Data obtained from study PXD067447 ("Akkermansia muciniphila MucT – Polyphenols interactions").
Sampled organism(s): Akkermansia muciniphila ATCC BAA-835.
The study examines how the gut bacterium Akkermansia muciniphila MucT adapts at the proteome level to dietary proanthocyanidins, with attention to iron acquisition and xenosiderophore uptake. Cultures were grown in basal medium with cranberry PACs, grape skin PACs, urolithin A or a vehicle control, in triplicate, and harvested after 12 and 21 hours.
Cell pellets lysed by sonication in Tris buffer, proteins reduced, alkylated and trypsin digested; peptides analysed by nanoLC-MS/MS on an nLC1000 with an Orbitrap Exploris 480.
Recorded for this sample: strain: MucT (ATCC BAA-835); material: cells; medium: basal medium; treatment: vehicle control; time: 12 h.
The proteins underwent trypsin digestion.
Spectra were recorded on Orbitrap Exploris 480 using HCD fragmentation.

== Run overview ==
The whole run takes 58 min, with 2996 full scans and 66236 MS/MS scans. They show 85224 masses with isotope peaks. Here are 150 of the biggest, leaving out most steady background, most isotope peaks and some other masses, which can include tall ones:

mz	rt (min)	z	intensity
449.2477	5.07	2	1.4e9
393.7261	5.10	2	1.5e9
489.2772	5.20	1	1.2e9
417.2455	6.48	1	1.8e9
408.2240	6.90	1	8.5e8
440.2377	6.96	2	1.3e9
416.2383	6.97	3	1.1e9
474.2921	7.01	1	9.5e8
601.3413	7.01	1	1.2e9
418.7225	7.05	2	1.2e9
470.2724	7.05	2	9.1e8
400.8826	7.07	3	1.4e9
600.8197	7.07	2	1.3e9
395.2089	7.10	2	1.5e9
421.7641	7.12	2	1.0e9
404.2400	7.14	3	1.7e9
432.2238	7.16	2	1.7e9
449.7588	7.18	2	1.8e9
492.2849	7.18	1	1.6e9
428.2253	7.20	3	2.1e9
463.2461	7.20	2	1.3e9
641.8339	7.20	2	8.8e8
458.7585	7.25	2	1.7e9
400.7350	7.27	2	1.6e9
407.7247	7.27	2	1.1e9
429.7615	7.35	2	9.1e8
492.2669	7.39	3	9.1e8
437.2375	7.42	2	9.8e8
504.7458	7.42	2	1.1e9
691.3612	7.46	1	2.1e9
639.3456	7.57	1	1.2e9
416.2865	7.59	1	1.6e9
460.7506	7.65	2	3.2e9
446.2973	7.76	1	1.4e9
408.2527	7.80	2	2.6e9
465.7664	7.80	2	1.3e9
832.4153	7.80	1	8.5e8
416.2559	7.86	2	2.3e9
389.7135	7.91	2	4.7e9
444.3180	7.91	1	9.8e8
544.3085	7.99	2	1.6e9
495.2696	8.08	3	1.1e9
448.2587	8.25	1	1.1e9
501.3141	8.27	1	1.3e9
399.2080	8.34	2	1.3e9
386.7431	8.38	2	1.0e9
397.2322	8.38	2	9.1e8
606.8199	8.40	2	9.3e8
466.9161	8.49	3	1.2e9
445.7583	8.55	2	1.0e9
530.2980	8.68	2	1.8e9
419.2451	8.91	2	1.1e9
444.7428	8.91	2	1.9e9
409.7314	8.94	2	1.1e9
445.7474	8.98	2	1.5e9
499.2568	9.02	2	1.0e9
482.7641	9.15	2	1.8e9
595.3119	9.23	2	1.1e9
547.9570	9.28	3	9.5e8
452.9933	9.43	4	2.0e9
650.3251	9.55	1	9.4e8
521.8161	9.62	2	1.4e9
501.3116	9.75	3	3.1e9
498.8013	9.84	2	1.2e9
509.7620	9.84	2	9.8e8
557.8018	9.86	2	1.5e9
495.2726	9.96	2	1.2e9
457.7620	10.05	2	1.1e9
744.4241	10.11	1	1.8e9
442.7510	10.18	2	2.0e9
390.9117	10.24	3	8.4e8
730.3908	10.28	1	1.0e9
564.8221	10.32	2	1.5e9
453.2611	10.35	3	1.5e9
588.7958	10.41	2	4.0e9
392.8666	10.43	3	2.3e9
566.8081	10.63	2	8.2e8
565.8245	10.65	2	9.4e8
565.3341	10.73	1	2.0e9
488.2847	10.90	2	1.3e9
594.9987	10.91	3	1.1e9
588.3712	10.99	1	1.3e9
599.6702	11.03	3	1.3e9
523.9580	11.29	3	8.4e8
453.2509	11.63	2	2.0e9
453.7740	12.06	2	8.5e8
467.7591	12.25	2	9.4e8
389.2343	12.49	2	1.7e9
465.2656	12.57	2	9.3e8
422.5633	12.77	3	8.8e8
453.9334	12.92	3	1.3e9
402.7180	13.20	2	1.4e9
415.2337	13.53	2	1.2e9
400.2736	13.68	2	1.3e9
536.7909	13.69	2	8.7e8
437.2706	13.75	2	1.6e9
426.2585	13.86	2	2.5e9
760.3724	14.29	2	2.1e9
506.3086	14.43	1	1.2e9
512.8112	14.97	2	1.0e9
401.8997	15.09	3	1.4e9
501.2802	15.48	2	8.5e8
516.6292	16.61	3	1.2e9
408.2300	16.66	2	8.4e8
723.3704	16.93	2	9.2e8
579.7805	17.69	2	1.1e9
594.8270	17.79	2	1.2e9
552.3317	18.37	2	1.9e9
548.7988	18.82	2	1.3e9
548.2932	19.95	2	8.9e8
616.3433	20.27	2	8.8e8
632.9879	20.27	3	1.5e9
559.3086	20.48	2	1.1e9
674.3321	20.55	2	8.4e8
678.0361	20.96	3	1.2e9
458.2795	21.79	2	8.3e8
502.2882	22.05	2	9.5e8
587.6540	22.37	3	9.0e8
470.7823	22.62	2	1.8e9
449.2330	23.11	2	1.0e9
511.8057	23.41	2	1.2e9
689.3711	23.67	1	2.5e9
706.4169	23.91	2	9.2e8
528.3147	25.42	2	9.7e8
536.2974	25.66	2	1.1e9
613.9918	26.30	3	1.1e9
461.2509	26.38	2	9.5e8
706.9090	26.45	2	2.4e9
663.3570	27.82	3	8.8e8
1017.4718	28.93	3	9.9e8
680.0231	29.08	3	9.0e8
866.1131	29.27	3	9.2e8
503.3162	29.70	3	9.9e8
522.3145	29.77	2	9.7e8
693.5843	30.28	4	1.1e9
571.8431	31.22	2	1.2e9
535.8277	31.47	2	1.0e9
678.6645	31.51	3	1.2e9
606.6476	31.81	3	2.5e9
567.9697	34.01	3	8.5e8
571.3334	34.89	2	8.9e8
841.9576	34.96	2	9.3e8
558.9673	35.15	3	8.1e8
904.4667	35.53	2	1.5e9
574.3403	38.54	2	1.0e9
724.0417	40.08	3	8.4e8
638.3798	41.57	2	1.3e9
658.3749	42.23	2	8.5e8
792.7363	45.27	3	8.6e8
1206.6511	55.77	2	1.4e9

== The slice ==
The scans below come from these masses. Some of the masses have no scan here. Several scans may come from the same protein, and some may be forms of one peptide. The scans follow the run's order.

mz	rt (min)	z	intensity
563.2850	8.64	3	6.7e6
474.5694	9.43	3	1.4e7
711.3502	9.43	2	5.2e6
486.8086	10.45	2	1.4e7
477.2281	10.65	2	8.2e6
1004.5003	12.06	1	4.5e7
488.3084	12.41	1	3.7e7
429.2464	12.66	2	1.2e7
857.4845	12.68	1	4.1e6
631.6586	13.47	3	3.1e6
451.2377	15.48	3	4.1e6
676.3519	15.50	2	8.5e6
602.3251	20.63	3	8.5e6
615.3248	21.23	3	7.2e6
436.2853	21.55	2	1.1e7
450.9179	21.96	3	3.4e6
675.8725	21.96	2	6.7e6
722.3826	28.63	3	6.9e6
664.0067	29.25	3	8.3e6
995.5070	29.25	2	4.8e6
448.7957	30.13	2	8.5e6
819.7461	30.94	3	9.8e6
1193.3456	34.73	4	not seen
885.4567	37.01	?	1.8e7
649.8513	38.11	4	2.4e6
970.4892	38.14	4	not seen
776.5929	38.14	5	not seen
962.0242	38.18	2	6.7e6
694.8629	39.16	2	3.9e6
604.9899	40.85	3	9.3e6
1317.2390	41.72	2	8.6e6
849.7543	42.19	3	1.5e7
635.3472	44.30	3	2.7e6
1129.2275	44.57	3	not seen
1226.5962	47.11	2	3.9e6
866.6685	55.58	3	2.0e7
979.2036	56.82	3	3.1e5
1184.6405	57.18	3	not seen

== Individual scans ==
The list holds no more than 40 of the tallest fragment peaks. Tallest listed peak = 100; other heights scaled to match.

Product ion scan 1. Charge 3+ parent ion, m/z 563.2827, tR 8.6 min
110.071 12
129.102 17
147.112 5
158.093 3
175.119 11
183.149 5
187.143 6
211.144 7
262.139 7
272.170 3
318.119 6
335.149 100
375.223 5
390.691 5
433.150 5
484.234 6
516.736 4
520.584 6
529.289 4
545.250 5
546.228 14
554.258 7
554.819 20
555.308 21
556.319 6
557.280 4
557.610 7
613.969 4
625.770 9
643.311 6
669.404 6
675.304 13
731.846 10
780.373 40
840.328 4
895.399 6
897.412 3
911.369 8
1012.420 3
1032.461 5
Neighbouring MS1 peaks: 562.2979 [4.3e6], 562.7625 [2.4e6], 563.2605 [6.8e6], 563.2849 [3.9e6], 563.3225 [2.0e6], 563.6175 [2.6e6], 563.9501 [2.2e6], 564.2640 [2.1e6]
Best match: KPLVSMHDHNEQPR (confidence 0.99)
Source protein: Ribosomal RNA small subunit methyltransferase I (rsmI, B2UPG8)
Annotation: {"175.119": "y1", "272.170": "y2", "643.311": "y5", "780.373": "y6", "390.691": "y6^2+", "895.399": "y7", "1032.461": "y8", "516.736": "y8^2+", "625.770": "y10^2+", "675.304": "y11^2+", "731.846": "y12^2+", "520.584": "y13^3+", "158.093": "y1-NH3", "211.144": "b4-NH3^2+", "557.280": "parent-H2O^3+", "557.610": "parent-NH3^3+", "110.071": "immonium H"}

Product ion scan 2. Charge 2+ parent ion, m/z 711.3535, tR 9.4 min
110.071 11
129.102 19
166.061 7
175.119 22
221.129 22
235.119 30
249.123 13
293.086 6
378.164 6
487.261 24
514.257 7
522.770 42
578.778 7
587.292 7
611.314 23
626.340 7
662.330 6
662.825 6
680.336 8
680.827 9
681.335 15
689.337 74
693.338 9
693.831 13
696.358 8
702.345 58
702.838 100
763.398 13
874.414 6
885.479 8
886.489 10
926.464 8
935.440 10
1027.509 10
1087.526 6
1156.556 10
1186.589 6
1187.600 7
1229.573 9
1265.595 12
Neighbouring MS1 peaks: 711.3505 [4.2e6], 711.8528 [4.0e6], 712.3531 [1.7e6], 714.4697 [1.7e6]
Best match: TFETYHRGPASR (confidence 0.90)
Source protein: Ribosomal RNA small subunit methyltransferase I (rsmI, B2UPG8)
Annotation: {"175.119": "y1", "487.261": "y5", "522.770": "y9^2+", "587.292": "y10^2+", "249.123": "b2", "378.164": "b3", "935.440": "b7", "626.340": "y6-NH3", "763.398": "y7-NH3", "926.464": "y8-NH3", "1027.509": "y9-NH3", "514.257": "y9-NH3^2+", "1156.556": "y10-NH3", "578.778": "y10-NH3^2+", "1229.573": "b11-H2O", "221.129": "a2", "702.345": "parent-H2O^2+", "702.838": "parent-NH3^2+", "110.071": "immonium H"}

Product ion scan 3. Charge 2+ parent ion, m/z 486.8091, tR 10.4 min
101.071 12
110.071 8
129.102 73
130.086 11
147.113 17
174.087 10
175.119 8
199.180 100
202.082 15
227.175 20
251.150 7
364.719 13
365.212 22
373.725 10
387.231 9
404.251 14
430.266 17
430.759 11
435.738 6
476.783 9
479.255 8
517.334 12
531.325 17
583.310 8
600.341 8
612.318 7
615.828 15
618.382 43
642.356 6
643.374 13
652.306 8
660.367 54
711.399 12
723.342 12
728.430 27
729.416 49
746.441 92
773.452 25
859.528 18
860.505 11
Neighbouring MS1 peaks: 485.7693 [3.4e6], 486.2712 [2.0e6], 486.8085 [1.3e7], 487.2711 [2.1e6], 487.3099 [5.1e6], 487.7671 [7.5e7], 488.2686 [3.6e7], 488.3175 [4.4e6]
Best match: LIQTLKEK (confidence 0.99)
Source protein: Ribosomal RNA small subunit methyltransferase I (rsmI, B2UPG8)
Annotation: {"147.113": "y1", "404.251": "y3", "517.334": "y4", "618.382": "y5", "746.441": "y6", "373.725": "y6^2+", "859.528": "y7", "430.266": "y7^2+", "227.175": "b2", "129.102": "y1-H2O", "130.086": "y1-NH3", "728.430": "y6-H2O", "729.416": "y6-NH3", "364.719": "y6-H2O^2+", "365.212": "y6-NH3^2+", "199.180": "a2", "101.071": "immonium Q"}

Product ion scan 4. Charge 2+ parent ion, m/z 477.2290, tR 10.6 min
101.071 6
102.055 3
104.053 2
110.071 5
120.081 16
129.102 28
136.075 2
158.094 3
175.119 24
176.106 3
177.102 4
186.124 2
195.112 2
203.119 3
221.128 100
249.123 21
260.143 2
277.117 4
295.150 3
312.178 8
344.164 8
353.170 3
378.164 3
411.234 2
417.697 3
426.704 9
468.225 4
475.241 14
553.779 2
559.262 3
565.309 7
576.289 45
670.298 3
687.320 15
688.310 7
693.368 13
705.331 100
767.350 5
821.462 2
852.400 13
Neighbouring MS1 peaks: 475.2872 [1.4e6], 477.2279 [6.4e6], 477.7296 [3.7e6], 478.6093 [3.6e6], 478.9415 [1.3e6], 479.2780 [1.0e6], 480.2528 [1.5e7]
Relative to scan 2, the neutral mass is about 468.25 Da lighter. The peaks in common include that scan's b2, b3 and y1. Moved by the same mass, divided by the ion's charge: that scan's y10^2+ to 353.170 (y5^2+ here).
Best match: TFETYHR (confidence 0.99)
Source protein: Ribosomal RNA small subunit methyltransferase I (rsmI, B2UPG8)
Annotation: {"175.119": "y1", "312.178": "y2", "475.241": "y3", "576.289": "y4", "705.331": "y5", "353.170": "y5^2+", "852.400": "y6", "426.704": "y6^2+", "249.123": "b2", "378.164": "b3", "158.094": "y1-NH3", "295.150": "y2-NH3", "559.262": "y4-NH3", "687.320": "y5-H2O", "688.310": "y5-NH3", "344.164": "y5-H2O^2+", "417.697": "y6-H2O^2+", "221.128": "a2", "468.225": "parent-H2O^2+", "277.117": "internal FE", "102.055": "immonium E", "110.071": "immonium H", "120.081": "immonium F", "136.075": "immonium Y"}

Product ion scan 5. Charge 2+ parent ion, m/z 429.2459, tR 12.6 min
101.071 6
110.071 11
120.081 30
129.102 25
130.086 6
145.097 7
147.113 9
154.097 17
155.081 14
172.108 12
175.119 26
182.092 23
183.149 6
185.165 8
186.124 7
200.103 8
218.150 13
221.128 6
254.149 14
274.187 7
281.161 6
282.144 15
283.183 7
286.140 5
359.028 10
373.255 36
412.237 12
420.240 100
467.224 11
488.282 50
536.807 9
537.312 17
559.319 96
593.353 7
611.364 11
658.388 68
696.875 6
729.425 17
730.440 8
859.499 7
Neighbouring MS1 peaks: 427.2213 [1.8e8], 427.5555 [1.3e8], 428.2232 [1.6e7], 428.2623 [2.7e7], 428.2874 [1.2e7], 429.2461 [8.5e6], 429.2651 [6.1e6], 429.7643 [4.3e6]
Best match: QAVADVVR (confidence 0.99)
Source protein: NADH-quinone oxidoreductase subunit C (nuoC, B2UPT7)
Annotation: {"175.119": "y1", "274.187": "y2", "373.255": "y3", "488.282": "y4", "559.319": "y5", "658.388": "y6", "729.425": "y7", "200.103": "b2", "182.092": "b2-H2O", "281.161": "b3-H2O", "282.144": "b3-NH3", "467.224": "b5-H2O", "101.071": "a1", "172.108": "a2", "420.240": "parent-H2O^2+", "286.140": "internal VAD"}

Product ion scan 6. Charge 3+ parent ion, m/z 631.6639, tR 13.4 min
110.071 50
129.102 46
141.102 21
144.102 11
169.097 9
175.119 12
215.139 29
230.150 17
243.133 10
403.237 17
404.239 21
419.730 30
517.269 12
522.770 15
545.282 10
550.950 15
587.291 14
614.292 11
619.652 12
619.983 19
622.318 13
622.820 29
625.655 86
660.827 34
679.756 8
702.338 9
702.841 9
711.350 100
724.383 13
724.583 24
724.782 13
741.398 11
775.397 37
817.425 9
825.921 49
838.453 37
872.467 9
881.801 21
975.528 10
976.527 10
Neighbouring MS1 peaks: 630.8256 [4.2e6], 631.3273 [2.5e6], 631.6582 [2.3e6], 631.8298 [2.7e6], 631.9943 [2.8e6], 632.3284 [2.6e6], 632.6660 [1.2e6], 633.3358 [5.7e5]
Against scan 2, the neutral mass is about 471.28 Da heavier. Shared peaks include that scan's y1, y9^2+ and y10^2+.
Best match: ELTKTFETYHRGPASR (confidence 0.90)
Source protein: Ribosomal RNA small subunit methyltransferase I (rsmI, B2UPG8)
Annotation: {"175.119": "y1", "522.770": "y9^2+", "587.291": "y10^2+", "660.827": "y11^2+", "711.350": "y12^2+", "775.397": "y13^2+", "517.269": "y13^3+", "825.921": "y14^2+", "550.950": "y14^3+", "243.133": "b2", "702.338": "y12-H2O^2+", "702.841": "y12-NH3^2+", "215.139": "a2", "625.655": "parent-H2O^3+", "141.102": "internal PA-CO", "169.097": "internal PA", "230.150": "internal TK", "110.071": "immonium H"}

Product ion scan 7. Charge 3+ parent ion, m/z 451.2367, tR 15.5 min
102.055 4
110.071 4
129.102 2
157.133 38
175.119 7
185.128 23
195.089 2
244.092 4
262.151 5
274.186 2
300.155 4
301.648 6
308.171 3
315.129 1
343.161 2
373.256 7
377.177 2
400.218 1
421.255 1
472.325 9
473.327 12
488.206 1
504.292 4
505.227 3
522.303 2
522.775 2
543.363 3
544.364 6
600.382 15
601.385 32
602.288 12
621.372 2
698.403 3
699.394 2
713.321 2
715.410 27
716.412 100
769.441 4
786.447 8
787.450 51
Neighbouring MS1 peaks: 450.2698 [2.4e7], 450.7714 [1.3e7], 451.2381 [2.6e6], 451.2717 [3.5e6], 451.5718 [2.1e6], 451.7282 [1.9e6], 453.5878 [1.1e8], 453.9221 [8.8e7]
Best match: GHLLTVEPQDSR (confidence 0.90)
Source protein: Serine/threonine protein kinase (Amuc_0589, B2UPE9)
Annotation: {"175.119": "y1", "262.151": "y2", "377.177": "y3", "602.288": "y5", "301.648": "y5^2+", "195.089": "b2", "308.171": "b3", "421.255": "b4", "522.303": "b5", "621.372": "b6", "488.206": "y4-NH3", "713.321": "y6-H2O", "504.292": "b5-H2O", "102.055": "immonium E", "110.071": "immonium H"}
Probable co-eluting peptide: LADGAVVVR (2+, m/z 450.27): b2 185.128, y2 274.186, b3 300.155, y3 373.256, y4 472.325, y5 543.363, y6 600.382, y7 715.410, y8 786.447

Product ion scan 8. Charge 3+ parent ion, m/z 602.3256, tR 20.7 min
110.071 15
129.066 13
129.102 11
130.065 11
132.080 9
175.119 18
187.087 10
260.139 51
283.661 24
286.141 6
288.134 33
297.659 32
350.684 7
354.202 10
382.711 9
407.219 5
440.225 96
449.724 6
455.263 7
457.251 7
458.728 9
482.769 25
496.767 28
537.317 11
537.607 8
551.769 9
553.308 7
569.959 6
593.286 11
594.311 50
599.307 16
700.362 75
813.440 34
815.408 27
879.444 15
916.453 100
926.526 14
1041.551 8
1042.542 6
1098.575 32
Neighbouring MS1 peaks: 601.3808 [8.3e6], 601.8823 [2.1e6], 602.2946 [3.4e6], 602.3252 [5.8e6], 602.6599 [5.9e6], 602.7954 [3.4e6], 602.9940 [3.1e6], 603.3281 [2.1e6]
Best match: none found

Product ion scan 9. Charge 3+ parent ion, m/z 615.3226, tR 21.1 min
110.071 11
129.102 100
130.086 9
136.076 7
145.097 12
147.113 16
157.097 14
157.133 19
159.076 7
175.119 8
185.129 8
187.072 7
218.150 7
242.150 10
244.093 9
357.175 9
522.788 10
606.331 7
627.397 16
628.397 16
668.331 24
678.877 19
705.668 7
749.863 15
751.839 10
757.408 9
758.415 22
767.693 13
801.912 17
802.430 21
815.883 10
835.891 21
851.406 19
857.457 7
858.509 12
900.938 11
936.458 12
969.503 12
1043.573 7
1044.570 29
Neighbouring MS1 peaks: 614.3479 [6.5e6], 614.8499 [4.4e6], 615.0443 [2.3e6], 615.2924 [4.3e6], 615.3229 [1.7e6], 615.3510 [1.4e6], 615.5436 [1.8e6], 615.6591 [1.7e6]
Best match: LQDMPEKTVAEVEAKR (confidence 0.90)
Source protein: Serine/threonine protein kinase (Amuc_0589, B2UPE9)
Annotation: {"175.119": "y1", "678.877": "y12^2+", "801.912": "y14^2+", "242.150": "b2", "357.175": "b3"}

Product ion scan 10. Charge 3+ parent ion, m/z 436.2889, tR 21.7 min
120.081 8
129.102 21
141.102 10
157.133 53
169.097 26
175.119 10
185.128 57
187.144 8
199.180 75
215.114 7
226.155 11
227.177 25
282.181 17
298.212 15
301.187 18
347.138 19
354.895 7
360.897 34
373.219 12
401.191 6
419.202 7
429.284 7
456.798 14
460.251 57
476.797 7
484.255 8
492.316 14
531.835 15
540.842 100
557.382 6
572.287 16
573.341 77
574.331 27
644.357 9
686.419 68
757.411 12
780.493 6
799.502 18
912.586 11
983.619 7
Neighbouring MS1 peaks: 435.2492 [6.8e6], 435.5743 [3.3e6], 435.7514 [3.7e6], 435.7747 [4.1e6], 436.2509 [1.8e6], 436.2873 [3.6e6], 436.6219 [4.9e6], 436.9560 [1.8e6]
Best match: LLPALLEKKPGK (confidence 0.75); or ILPALLEKKPGK (confidence 0.20)
I/L variants: identical fragment masses.
Source protein: Serine/threonine protein kinase (Amuc_0589, B2UPE9)
Annotation (first sequence): {"301.187": "y3", "429.284": "y4", "557.382": "y5", "686.419": "y6", "799.502": "y7", "912.586": "y8", "456.798": "y8^2+", "983.619": "y9", "492.316": "y9^2+", "540.842": "y10^2+", "360.897": "y10^3+", "227.177": "b2", "129.102": "y1-H2O", "531.835": "y10-H2O^2+", "199.180": "a2", "141.102": "internal PA-CO", "157.133": "internal AL-CO", "169.097": "internal PA", "185.128": "internal AL", "226.155": "internal KP", "282.181": "internal LPA", "298.212": "internal ALL"}

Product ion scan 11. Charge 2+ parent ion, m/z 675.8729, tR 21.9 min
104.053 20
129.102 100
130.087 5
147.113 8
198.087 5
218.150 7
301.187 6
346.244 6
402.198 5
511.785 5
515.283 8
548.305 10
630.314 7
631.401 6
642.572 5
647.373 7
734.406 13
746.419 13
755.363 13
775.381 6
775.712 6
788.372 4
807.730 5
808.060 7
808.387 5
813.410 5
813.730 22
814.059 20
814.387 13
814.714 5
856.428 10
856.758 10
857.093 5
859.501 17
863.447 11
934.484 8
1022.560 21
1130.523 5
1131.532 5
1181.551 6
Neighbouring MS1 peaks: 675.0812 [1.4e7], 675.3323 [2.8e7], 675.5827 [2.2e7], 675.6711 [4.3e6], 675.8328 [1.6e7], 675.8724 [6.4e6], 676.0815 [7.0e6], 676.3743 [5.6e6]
Best match: GTGLYLDTNIKR (confidence 0.90)
Source protein: Uncharacterized protein (Amuc_0677, B2UPX9)
Annotation: {"631.401": "y5", "746.419": "y6", "859.501": "y7", "1022.560": "y8", "511.785": "y8^2+", "647.373": "y11^2+", "198.087": "b3-H2O"}

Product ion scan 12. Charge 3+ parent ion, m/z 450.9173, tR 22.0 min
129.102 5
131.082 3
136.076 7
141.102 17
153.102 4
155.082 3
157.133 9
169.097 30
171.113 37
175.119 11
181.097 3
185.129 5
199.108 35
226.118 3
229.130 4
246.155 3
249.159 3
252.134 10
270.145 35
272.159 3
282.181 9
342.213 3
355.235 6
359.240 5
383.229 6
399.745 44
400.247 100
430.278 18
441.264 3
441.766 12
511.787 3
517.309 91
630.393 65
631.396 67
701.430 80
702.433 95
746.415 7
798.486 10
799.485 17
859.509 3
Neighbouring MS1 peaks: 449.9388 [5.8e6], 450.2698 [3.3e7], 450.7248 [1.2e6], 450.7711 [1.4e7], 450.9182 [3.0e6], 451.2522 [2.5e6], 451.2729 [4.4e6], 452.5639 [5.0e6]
The same neutral mass as scan 11, at another charge and at about the same time. Shared peaks include that scan's y5, y6, y7 and y8^2+.
Best match: GTGLYLDTNIKR (confidence 0.90)
Source protein: Uncharacterized protein (Amuc_0677, B2UPX9)
Annotation: {"175.119": "y1", "631.396": "y5", "746.415": "y6", "859.509": "y7", "511.787": "y8^2+", "131.082": "a2", "136.076": "immonium Y"}
Probable co-eluting peptide: TPALSALAR (2+, m/z 450.27): b2 199.108, y2 246.155, b3 270.145, y3 359.240, b4 383.229, y4 430.278, y5 517.309, y6 630.393, y7 701.430, y8 798.486

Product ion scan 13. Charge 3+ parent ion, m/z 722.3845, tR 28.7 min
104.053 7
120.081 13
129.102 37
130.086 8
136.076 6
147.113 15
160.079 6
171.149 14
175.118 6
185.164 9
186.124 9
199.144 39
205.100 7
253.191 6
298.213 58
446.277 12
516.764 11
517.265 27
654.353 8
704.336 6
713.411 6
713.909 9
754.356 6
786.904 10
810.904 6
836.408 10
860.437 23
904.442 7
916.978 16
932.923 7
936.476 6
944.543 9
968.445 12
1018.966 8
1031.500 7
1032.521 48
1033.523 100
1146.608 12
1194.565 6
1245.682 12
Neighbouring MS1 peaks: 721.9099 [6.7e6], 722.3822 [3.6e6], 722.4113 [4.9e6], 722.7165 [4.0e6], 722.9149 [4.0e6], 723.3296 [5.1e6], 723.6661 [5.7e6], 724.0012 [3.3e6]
Best match: FGKLFNEAQESLNRGDLVK (confidence 0.90)
Source protein: Serine/threonine protein kinase (Amuc_0589, B2UPE9)
Annotation: {"147.113": "y1", "786.904": "y14^2+", "860.437": "y15^2+", "916.978": "y16^2+", "654.353": "y17^3+", "205.100": "b2", "446.277": "b4", "129.102": "y1-H2O", "130.086": "y1-NH3", "120.081": "immonium F"}

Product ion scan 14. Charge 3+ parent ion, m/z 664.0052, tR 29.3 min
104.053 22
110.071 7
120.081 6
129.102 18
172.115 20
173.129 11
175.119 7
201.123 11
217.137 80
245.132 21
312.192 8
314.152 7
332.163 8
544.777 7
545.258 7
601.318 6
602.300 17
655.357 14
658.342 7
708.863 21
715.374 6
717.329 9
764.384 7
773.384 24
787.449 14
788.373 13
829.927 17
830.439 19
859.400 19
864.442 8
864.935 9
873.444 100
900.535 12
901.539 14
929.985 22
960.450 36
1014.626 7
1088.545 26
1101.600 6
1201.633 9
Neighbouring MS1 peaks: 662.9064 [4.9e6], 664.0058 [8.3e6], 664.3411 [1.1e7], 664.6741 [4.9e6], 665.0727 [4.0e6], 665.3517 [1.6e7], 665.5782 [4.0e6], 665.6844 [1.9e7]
Best match: MLSLESQIKTAADNAQNR (confidence 0.99)
Source protein: NADH-quinone oxidoreductase subunit C (nuoC, B2UPT7)
Annotation: {"175.119": "y1", "602.300": "y5", "717.329": "y6", "859.400": "y8", "960.450": "y9", "1088.545": "y10", "544.777": "y10^2+", "1201.633": "y11", "601.318": "y11^2+", "708.863": "y13^2+", "773.384": "y14^2+", "829.927": "y15^2+", "873.444": "y16^2+", "929.985": "y17^2+", "245.132": "b2", "332.163": "b3", "764.384": "y14-H2O^2+", "864.442": "y16-H2O^2+", "864.935": "y16-NH3^2+", "314.152": "b3-H2O", "217.137": "a2", "173.129": "internal LS-CO", "201.123": "internal LS", "104.053": "immonium M"}

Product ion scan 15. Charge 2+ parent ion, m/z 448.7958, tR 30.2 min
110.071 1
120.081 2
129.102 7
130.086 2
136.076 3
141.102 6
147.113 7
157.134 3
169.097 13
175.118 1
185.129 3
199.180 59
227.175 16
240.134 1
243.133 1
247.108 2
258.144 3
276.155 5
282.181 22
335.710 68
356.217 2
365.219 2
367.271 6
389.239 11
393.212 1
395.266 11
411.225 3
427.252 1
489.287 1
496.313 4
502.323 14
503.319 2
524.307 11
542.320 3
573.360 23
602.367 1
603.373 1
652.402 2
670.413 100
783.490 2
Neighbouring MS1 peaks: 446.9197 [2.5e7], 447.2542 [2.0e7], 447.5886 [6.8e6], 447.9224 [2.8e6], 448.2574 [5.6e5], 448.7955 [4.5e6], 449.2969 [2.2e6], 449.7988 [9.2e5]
Best match: LLPALLEK (confidence 0.75); or ILPALLEK (confidence 0.20)
I/L variants: identical fragment masses.
Source protein: Serine/threonine protein kinase (Amuc_0589, B2UPE9)
Annotation (first sequence): {"147.113": "y1", "276.155": "y2", "389.239": "y3", "502.323": "y4", "573.360": "y5", "670.413": "y6", "335.710": "y6^2+", "783.490": "y7", "227.175": "b2", "395.266": "b4", "129.102": "y1-H2O", "130.086": "y1-NH3", "258.144": "y2-H2O", "652.402": "y6-H2O", "199.180": "a2", "367.271": "a4", "141.102": "internal PA-CO", "157.134": "internal AL-CO", "169.097": "internal PA", "185.129": "internal AL", "243.133": "internal LE", "282.181": "internal LPA", "356.217": "internal LLE", "427.252": "internal ALLE", "524.307": "internal PALLE"}

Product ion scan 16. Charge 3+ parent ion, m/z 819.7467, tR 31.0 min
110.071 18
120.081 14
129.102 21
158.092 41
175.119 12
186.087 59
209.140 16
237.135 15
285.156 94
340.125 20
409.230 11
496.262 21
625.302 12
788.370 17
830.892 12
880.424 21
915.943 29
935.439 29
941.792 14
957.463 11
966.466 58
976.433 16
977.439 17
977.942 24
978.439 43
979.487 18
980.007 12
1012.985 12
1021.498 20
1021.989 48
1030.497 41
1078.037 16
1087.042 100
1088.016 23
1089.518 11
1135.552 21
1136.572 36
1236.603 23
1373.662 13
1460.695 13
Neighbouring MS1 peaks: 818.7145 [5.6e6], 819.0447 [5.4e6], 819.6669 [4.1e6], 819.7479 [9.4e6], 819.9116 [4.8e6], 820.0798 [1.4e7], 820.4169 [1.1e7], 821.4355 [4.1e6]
Best match: NAVLQTAVEASHTSIFYESPHR (confidence 0.99)
Source protein: Ribosomal RNA small subunit methyltransferase I (rsmI, B2UPG8)
Annotation: {"175.119": "y1", "409.230": "y3", "496.262": "y4", "625.302": "y5", "788.370": "y6", "935.439": "y7", "1135.552": "y9", "1236.603": "y10", "1373.662": "y11", "1460.695": "y12", "830.892": "y14^2+", "880.424": "y15^2+", "915.943": "y16^2+", "966.466": "y17^2+", "1030.497": "y18^2+", "1087.042": "y19^2+", "1136.572": "y20^2+", "186.087": "b2", "285.156": "b3", "957.463": "y17-H2O^2+", "1021.498": "y18-H2O^2+", "1021.989": "y18-NH3^2+", "1078.037": "y19-H2O^2+", "158.092": "a2", "110.071": "immonium H", "120.081": "immonium F"}

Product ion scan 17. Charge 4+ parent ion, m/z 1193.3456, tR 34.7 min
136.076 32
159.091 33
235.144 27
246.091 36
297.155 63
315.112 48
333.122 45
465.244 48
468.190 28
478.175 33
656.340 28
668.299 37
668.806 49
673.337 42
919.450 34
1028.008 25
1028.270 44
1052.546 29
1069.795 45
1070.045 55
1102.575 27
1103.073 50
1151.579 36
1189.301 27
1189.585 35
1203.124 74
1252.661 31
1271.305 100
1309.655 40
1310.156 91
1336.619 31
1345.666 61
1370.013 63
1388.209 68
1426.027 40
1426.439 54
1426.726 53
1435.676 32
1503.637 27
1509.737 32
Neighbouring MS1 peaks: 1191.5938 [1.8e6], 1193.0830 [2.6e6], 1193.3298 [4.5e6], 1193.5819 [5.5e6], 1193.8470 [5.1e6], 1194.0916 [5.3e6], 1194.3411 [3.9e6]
Best match: no reliable match

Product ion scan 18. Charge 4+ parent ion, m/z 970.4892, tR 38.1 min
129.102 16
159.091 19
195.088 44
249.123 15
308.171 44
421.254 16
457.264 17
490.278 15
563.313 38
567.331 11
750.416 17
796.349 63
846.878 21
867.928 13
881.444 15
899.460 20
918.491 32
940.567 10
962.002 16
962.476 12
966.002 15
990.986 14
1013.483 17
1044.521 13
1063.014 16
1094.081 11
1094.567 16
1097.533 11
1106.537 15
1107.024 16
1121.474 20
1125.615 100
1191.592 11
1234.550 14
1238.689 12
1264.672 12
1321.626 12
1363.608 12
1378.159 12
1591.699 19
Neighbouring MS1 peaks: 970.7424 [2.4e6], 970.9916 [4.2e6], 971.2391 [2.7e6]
Compared with scan 7, the neutral mass is about 2527.24 Da heavier. The peaks in common include scan 7's b2, b3 and b4.
Best match: GHLLTVEPQDSREGSGAYQVSWNELPFNSLHALAR (confidence 0.90)
Source protein: Serine/threonine protein kinase (Amuc_0589, B2UPE9)
Annotation: {"567.331": "y5", "1125.615": "y10", "563.313": "y10^2+", "1238.689": "y11", "195.088": "b2", "308.171": "b3", "421.254": "b4", "750.416": "b7", "867.928": "b17^2+", "1013.483": "b19^2+", "1063.014": "b20^2+", "1106.537": "b21^2+", "918.491": "y16-H2O^2+", "1097.533": "b21-H2O^2+", "159.091": "immonium W"}

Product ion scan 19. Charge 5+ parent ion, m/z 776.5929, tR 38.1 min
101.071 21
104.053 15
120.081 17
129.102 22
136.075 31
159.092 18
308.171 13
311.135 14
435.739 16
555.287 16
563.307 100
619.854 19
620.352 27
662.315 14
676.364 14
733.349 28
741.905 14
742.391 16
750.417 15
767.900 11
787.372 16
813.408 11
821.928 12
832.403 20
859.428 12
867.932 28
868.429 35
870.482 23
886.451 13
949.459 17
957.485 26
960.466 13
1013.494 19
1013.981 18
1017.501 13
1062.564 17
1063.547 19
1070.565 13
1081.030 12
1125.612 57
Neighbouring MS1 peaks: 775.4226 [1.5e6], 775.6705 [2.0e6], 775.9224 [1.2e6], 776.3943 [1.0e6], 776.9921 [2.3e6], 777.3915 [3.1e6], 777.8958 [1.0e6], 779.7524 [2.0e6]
The same neutral mass as scan 18, at another charge and at about the same time. The peaks in common include scan 18's b3, b7, b17^2+, b19^2+, y10 and y10^2+.
Best match: GHLLTVEPQDSREGSGAYQVSWNELPFNSLHALAR (confidence 0.60)
Source protein: Serine/threonine protein kinase (Amuc_0589, B2UPE9), if the peptide is right
Annotation: {"1125.612": "y10", "563.307": "y10^2+", "619.854": "y11^2+", "308.171": "b3", "750.417": "b7", "832.403": "b16^2+", "867.932": "b17^2+", "949.459": "b18^2+", "1013.494": "b19^2+", "859.428": "b17-NH3^2+", "101.071": "immonium Q", "120.081": "immonium F", "136.075": "immonium Y", "159.092": "immonium W", "620.352": "y11^2+ isotope", "868.429": "b17^2+ isotope"}

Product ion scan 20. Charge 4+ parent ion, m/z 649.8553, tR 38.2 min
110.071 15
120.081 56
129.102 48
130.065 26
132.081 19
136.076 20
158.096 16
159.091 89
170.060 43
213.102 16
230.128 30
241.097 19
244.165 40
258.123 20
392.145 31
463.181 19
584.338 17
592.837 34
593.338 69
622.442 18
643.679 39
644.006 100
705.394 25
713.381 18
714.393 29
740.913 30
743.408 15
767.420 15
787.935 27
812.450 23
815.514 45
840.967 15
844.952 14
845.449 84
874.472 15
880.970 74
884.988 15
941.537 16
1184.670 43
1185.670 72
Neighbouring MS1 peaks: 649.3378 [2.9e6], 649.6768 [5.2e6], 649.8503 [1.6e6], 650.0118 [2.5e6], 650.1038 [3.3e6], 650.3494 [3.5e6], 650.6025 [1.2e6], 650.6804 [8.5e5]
Best match: QKQPAEFSSLADTYSKPLLIFGR (confidence 0.60)
Source protein: Serine/threonine protein kinase (Amuc_0589, B2UPE9), if the peptide is right
Annotation: {"815.514": "y7", "705.394": "y12^2+", "740.913": "y13^2+", "840.967": "y15^2+", "120.081": "b2-H2O^2+", "136.076": "immonium Y"}
Probable co-eluting peptide: WADFEIPFKVEAAPTPK (3+, m/z 649.35): y2 244.165, b2 258.123, y6 584.338, y7 713.381, y8 812.450, y11 1184.670

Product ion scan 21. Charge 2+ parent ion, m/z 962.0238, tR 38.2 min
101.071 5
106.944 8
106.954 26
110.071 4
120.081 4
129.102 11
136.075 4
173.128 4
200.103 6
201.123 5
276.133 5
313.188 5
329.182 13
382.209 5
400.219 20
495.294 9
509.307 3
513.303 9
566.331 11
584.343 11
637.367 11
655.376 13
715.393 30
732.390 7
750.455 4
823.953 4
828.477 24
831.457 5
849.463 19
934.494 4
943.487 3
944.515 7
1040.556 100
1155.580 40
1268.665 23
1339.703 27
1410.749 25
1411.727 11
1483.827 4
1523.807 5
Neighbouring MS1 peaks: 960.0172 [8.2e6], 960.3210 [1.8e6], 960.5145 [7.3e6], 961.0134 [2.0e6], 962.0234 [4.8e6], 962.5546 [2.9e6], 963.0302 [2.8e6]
Best match: TVQALAALDPDIPVC[Propionamide]VAR (confidence 0.70)
Source protein: Ribosomal RNA small subunit methyltransferase I (rsmI, B2UPG8), if the peptide is right
Annotation: {"715.393": "y6", "828.477": "y7", "1040.556": "y9", "1155.580": "y10", "1268.665": "y11", "1339.703": "y12", "1410.749": "y13", "201.123": "b2", "329.182": "b3", "400.219": "b4", "513.303": "b5", "584.343": "b6", "655.376": "b7", "382.209": "b4-H2O", "495.294": "b5-H2O", "566.331": "b6-H2O", "637.367": "b7-H2O", "750.455": "b8-H2O", "173.128": "a2", "200.103": "internal QA", "313.188": "internal QAL", "101.071": "immonium Q"}

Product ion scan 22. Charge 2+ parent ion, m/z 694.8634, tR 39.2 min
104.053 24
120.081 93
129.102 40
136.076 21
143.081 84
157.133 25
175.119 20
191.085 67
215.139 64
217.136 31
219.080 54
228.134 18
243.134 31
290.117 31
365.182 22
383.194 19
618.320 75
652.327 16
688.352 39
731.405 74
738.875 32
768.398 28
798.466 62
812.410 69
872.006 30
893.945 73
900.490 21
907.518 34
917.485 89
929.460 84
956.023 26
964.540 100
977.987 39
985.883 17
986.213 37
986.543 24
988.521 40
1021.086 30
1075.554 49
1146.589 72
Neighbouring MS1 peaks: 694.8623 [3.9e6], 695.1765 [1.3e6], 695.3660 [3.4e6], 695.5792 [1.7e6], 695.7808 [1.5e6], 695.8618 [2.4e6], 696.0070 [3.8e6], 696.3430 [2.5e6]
Best match: ELASAWLSNLER (confidence 0.99)
Source protein: Serine/threonine protein kinase (Amuc_0589, B2UPE9)
Annotation: {"175.119": "y1", "618.320": "y5", "731.405": "y6", "917.485": "y7", "988.521": "y8", "1075.554": "y9", "1146.589": "y10", "243.134": "b2", "383.194": "b4-H2O", "215.139": "a2"}

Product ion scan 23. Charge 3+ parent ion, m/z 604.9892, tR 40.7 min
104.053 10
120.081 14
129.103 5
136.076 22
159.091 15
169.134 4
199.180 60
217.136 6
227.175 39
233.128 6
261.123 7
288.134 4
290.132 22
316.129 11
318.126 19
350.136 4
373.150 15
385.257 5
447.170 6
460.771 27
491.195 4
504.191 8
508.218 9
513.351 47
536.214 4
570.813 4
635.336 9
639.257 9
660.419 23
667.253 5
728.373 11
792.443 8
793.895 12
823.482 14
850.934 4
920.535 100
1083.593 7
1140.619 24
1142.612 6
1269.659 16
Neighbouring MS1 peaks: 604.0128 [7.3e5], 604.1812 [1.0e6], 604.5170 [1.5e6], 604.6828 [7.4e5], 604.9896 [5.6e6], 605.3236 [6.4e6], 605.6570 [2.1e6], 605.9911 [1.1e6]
Best match: ILMWEGYPYFPLRK (confidence 0.99)
Source protein: NADH-quinone oxidoreductase subunit C (nuoC, B2UPT7)
Annotation: {"513.351": "y4", "660.419": "y5", "823.482": "y6", "920.535": "y7", "460.771": "y7^2+", "1083.593": "y8", "1140.619": "y9", "570.813": "y9^2+", "1269.659": "y10", "635.336": "y10^2+", "728.373": "y11^2+", "793.895": "y12^2+", "227.175": "b2", "129.103": "y1-H2O", "199.180": "a2", "233.128": "internal YP-CO", "261.123": "internal YP", "288.134": "internal WE-CO", "290.132": "internal MW-CO", "316.129": "internal WE", "318.126": "internal MW", "350.136": "internal EGY", "373.150": "internal WEG", "447.170": "internal MWE", "504.191": "internal MWEG", "536.214": "internal WEGY", "104.053": "immonium M", "120.081": "immonium F", "136.076": "immonium Y", "159.091": "immonium W"}

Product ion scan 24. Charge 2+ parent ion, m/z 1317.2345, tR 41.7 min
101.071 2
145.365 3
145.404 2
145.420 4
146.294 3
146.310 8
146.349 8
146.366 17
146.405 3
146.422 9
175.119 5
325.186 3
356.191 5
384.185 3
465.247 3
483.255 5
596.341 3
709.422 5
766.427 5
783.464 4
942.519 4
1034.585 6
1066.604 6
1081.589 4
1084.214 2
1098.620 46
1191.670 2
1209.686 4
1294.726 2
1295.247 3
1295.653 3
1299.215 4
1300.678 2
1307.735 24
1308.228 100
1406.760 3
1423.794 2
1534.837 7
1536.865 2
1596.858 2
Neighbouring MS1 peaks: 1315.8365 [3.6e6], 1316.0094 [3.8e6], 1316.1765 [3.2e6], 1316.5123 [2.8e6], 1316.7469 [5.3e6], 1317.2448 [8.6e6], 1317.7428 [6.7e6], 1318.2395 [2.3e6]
Best match: none found

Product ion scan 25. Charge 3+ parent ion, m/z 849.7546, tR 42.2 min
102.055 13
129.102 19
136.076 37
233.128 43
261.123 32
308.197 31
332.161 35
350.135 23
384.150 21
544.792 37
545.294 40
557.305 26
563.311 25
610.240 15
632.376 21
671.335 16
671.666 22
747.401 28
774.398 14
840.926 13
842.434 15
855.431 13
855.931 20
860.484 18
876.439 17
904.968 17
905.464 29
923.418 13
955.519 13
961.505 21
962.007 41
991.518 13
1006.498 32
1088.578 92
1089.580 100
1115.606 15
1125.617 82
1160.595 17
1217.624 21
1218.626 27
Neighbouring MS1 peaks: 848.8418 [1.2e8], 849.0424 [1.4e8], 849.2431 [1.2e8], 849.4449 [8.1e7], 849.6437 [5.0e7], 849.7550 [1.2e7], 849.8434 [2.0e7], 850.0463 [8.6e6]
Best match: EGSGAYQVSWNELPFNSLHALAR picked at isotope +1 (confidence 0.60)
Source protein: Serine/threonine protein kinase (Amuc_0589, B2UPE9), if the peptide is right
Annotation: {"1125.617": "y10", "563.311": "y10^2+", "991.518": "y17^2+", "384.150": "b5-H2O", "102.055": "a1", "136.076": "immonium Y"}

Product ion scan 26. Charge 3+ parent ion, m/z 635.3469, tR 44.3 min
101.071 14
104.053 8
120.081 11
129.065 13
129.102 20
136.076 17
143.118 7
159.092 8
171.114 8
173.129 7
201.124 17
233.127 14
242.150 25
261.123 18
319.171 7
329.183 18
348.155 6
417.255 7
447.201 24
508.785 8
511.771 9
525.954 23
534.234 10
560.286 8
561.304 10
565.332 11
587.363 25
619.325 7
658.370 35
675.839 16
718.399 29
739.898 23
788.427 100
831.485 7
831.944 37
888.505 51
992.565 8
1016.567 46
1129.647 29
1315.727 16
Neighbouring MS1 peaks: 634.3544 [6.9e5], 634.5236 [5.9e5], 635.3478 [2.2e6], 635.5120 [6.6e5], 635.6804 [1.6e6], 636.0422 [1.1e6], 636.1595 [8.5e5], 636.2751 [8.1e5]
Best match: GALSPYWIQGLMGLNRK (confidence 0.99)
Source protein: Two component regulator propeller domain protein (Amuc_0371, B2UN98)
Annotation: {"417.255": "y3", "587.363": "y5", "718.399": "y6", "831.485": "y7", "888.505": "y8", "1016.567": "y9", "508.785": "y9^2+", "1129.647": "y10", "565.332": "y10^2+", "1315.727": "y11", "658.370": "y11^2+", "739.898": "y12^2+", "788.427": "y13^2+", "831.944": "y14^2+", "129.065": "b2", "242.150": "b3", "329.183": "b4", "129.102": "y1-H2O", "101.071": "a2", "143.118": "internal GL-CO", "171.114": "internal GL", "173.129": "internal LS-CO", "201.124": "internal LS", "233.127": "internal PY-CO", "261.123": "internal PY", "348.155": "internal SPY", "447.201": "internal PYW", "534.234": "internal SPYW", "560.286": "internal PYWI", "104.053": "immonium M", "136.076": "immonium Y", "159.092": "immonium W"}

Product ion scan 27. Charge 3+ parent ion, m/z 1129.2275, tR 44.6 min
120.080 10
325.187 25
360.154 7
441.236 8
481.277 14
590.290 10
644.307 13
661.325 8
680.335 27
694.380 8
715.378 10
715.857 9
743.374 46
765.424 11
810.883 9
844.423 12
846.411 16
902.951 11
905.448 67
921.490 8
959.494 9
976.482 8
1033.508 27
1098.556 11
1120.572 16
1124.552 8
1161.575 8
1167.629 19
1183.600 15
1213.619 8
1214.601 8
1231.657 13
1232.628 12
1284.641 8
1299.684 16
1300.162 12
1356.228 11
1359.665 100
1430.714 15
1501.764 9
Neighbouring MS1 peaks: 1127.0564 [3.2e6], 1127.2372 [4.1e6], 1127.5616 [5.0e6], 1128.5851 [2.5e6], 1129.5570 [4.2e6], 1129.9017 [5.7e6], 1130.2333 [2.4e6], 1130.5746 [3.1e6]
Best match: DFPVQGVPTELPGVAFTEAAPTQGAPFATEQGR (confidence 0.90)
Source protein: NADH-quinone oxidoreductase subunit C (nuoC, B2UPT7)
Annotation: {"590.290": "y5", "661.325": "y6", "905.448": "y8", "976.482": "y9", "1033.508": "y10", "1161.575": "y11", "1359.665": "y13", "680.335": "y13^2+", "1430.714": "y14", "715.857": "y14^2+", "1501.764": "y15", "360.154": "b3", "644.307": "b6", "743.374": "b7", "1183.600": "b11", "1214.601": "y24-NH3^2+", "715.378": "a7", "325.187": "internal PVQ", "441.236": "internal PTEL", "481.277": "internal PVQGV", "120.080": "immonium F"}

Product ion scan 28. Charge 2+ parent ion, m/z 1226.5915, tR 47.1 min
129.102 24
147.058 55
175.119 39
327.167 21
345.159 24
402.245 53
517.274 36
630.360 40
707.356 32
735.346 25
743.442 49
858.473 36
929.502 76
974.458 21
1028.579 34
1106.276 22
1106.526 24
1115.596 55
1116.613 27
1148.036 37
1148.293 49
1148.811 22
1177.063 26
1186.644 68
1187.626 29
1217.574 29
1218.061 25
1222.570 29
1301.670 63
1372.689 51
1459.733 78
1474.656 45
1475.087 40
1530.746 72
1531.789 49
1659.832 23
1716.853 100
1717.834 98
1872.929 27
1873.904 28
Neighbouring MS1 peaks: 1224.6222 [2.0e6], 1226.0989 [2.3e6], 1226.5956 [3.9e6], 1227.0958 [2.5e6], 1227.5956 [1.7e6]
Best match: unassigned

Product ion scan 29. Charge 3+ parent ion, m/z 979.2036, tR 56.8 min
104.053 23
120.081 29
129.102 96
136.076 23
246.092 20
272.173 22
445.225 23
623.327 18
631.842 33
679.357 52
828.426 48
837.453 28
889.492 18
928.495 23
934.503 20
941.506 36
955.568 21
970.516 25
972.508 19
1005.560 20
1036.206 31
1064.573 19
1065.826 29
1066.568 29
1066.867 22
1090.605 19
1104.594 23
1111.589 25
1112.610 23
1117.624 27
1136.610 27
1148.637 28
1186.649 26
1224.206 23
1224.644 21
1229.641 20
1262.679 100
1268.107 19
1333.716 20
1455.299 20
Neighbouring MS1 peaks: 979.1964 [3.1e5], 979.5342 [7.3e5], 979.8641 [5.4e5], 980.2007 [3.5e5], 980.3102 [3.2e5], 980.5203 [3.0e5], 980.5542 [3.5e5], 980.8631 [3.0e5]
Best match: unknown

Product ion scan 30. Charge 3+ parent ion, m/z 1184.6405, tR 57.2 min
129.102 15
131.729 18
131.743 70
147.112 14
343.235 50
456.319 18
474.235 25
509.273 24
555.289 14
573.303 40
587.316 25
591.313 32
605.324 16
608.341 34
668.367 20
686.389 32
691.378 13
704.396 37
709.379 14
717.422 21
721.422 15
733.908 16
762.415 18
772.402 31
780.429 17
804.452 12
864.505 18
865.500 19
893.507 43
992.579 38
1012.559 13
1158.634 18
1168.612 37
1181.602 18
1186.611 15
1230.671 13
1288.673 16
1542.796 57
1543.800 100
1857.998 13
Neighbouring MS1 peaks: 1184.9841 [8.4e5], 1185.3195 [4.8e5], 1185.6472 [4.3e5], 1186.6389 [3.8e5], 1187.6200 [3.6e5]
Best match: GVSFTVLPGPSAVVTALVGSGLPTDAFFFGGFLPVK (confidence 0.90)
Source protein: Ribosomal RNA small subunit methyltransferase I (rsmI, B2UPG8)
Annotation: {"147.112": "y1", "343.235": "y3", "456.319": "y4", "717.422": "y7", "864.505": "y8", "1158.634": "y10", "1542.796": "y14", "591.313": "b6", "704.396": "b7", "474.235": "b5-H2O", "573.303": "b6-H2O", "686.389": "b7-H2O", "129.102": "a2", "509.273": "internal PGPSAV", "865.500": "y8 isotope", "1543.800": "y14 isotope"}

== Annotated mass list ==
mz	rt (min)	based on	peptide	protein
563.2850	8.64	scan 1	KPLVSMHDHNEQPR	rsmI
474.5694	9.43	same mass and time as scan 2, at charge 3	TFETYHRGPASR	rsmI
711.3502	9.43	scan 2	TFETYHRGPASR	rsmI
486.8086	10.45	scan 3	LIQTLKEK	rsmI
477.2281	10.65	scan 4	TFETYHR	rsmI
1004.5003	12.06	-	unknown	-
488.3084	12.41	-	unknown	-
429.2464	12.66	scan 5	QAVADVVR	nuoC
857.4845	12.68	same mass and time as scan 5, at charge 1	QAVADVVR	nuoC
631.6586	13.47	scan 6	ELTKTFETYHRGPASR	rsmI
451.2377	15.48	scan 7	GHLLTVEPQDSR	Serine/threonine protein kinase (B2UPE9)
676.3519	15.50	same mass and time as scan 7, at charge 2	GHLLTVEPQDSR	Serine/threonine protein kinase (B2UPE9)
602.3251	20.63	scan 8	unknown	-
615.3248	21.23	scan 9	LQDMPEKTVAEVEAKR	Serine/threonine protein kinase (B2UPE9)
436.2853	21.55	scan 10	LLPALLEKKPGK (I or L uncertain)	Serine/threonine protein kinase (B2UPE9)
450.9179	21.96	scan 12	GTGLYLDTNIKR	Uncharacterized protein (B2UPX9)
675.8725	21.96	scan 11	GTGLYLDTNIKR	Uncharacterized protein (B2UPX9)
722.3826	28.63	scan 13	FGKLFNEAQESLNRGDLVK	Serine/threonine protein kinase (B2UPE9)
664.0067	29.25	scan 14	MLSLESQIKTAADNAQNR	nuoC
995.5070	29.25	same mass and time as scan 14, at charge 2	MLSLESQIKTAADNAQNR	nuoC
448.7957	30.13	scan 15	LLPALLEK (I or L uncertain)	Serine/threonine protein kinase (B2UPE9)
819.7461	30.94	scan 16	NAVLQTAVEASHTSIFYESPHR	rsmI
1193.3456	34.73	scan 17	unknown	-
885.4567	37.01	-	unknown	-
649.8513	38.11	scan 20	QKQPAEFSSLADTYSKPLLIFGR (uncertain)	Serine/threonine protein kinase (B2UPE9), if the peptide is right
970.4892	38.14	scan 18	GHLLTVEPQDSREGSGAYQVSWNELPFNSLHALAR	Serine/threonine protein kinase (B2UPE9)
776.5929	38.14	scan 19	GHLLTVEPQDSREGSGAYQVSWNELPFNSLHALAR (uncertain)	Serine/threonine protein kinase (B2UPE9), if the peptide is right
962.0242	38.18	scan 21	TVQALAALDPDIPVC[Propionamide]VAR (uncertain)	rsmI, if the peptide is right
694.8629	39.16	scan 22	ELASAWLSNLER	Serine/threonine protein kinase (B2UPE9)
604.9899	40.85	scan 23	ILMWEGYPYFPLRK	nuoC
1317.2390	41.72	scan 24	unknown	-
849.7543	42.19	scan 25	EGSGAYQVSWNELPFNSLHALAR picked at isotope +1 (uncertain)	Serine/threonine protein kinase (B2UPE9), if the peptide is right
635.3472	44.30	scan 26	GALSPYWIQGLMGLNRK	Two component regulator propeller domain protein (B2UN98)
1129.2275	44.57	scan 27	DFPVQGVPTELPGVAFTEAAPTQGAPFATEQGR	nuoC
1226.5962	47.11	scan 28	unknown	-
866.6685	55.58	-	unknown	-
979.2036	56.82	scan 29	unknown	-
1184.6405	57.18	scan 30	GVSFTVLPGPSAVVTALVGSGLPTDAFFFGGFLPVK	rsmI

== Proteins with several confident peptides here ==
- Scans 1, 2, 3, 4, 6, 16 and 30: 7 peptides of Ribosomal RNA small subunit methyltransferase I (rsmI, B2UPG8). These scans cover residues 54-67, 99-142, 147-168 and 190-205 of its 233 residues. Scan 21 may belong here too.
- Scans 5, 14, 23 and 27: 4 peptides of NADH-quinone oxidoreductase subunit C (nuoC, B2UPT7). These scans cover residues 1-18, 41-48 and 135-181 of its 194 residues.
- Scans 7, 9, 10, 13, 15, 18 and 22: 7 peptides of Serine/threonine protein kinase (Amuc_0589, B2UPE9). These scans cover residues 398-416, 549-560, 571-586, 726-737 and 754-788 of its 860 residues. Scans 19, 20 and 25 may belong here too.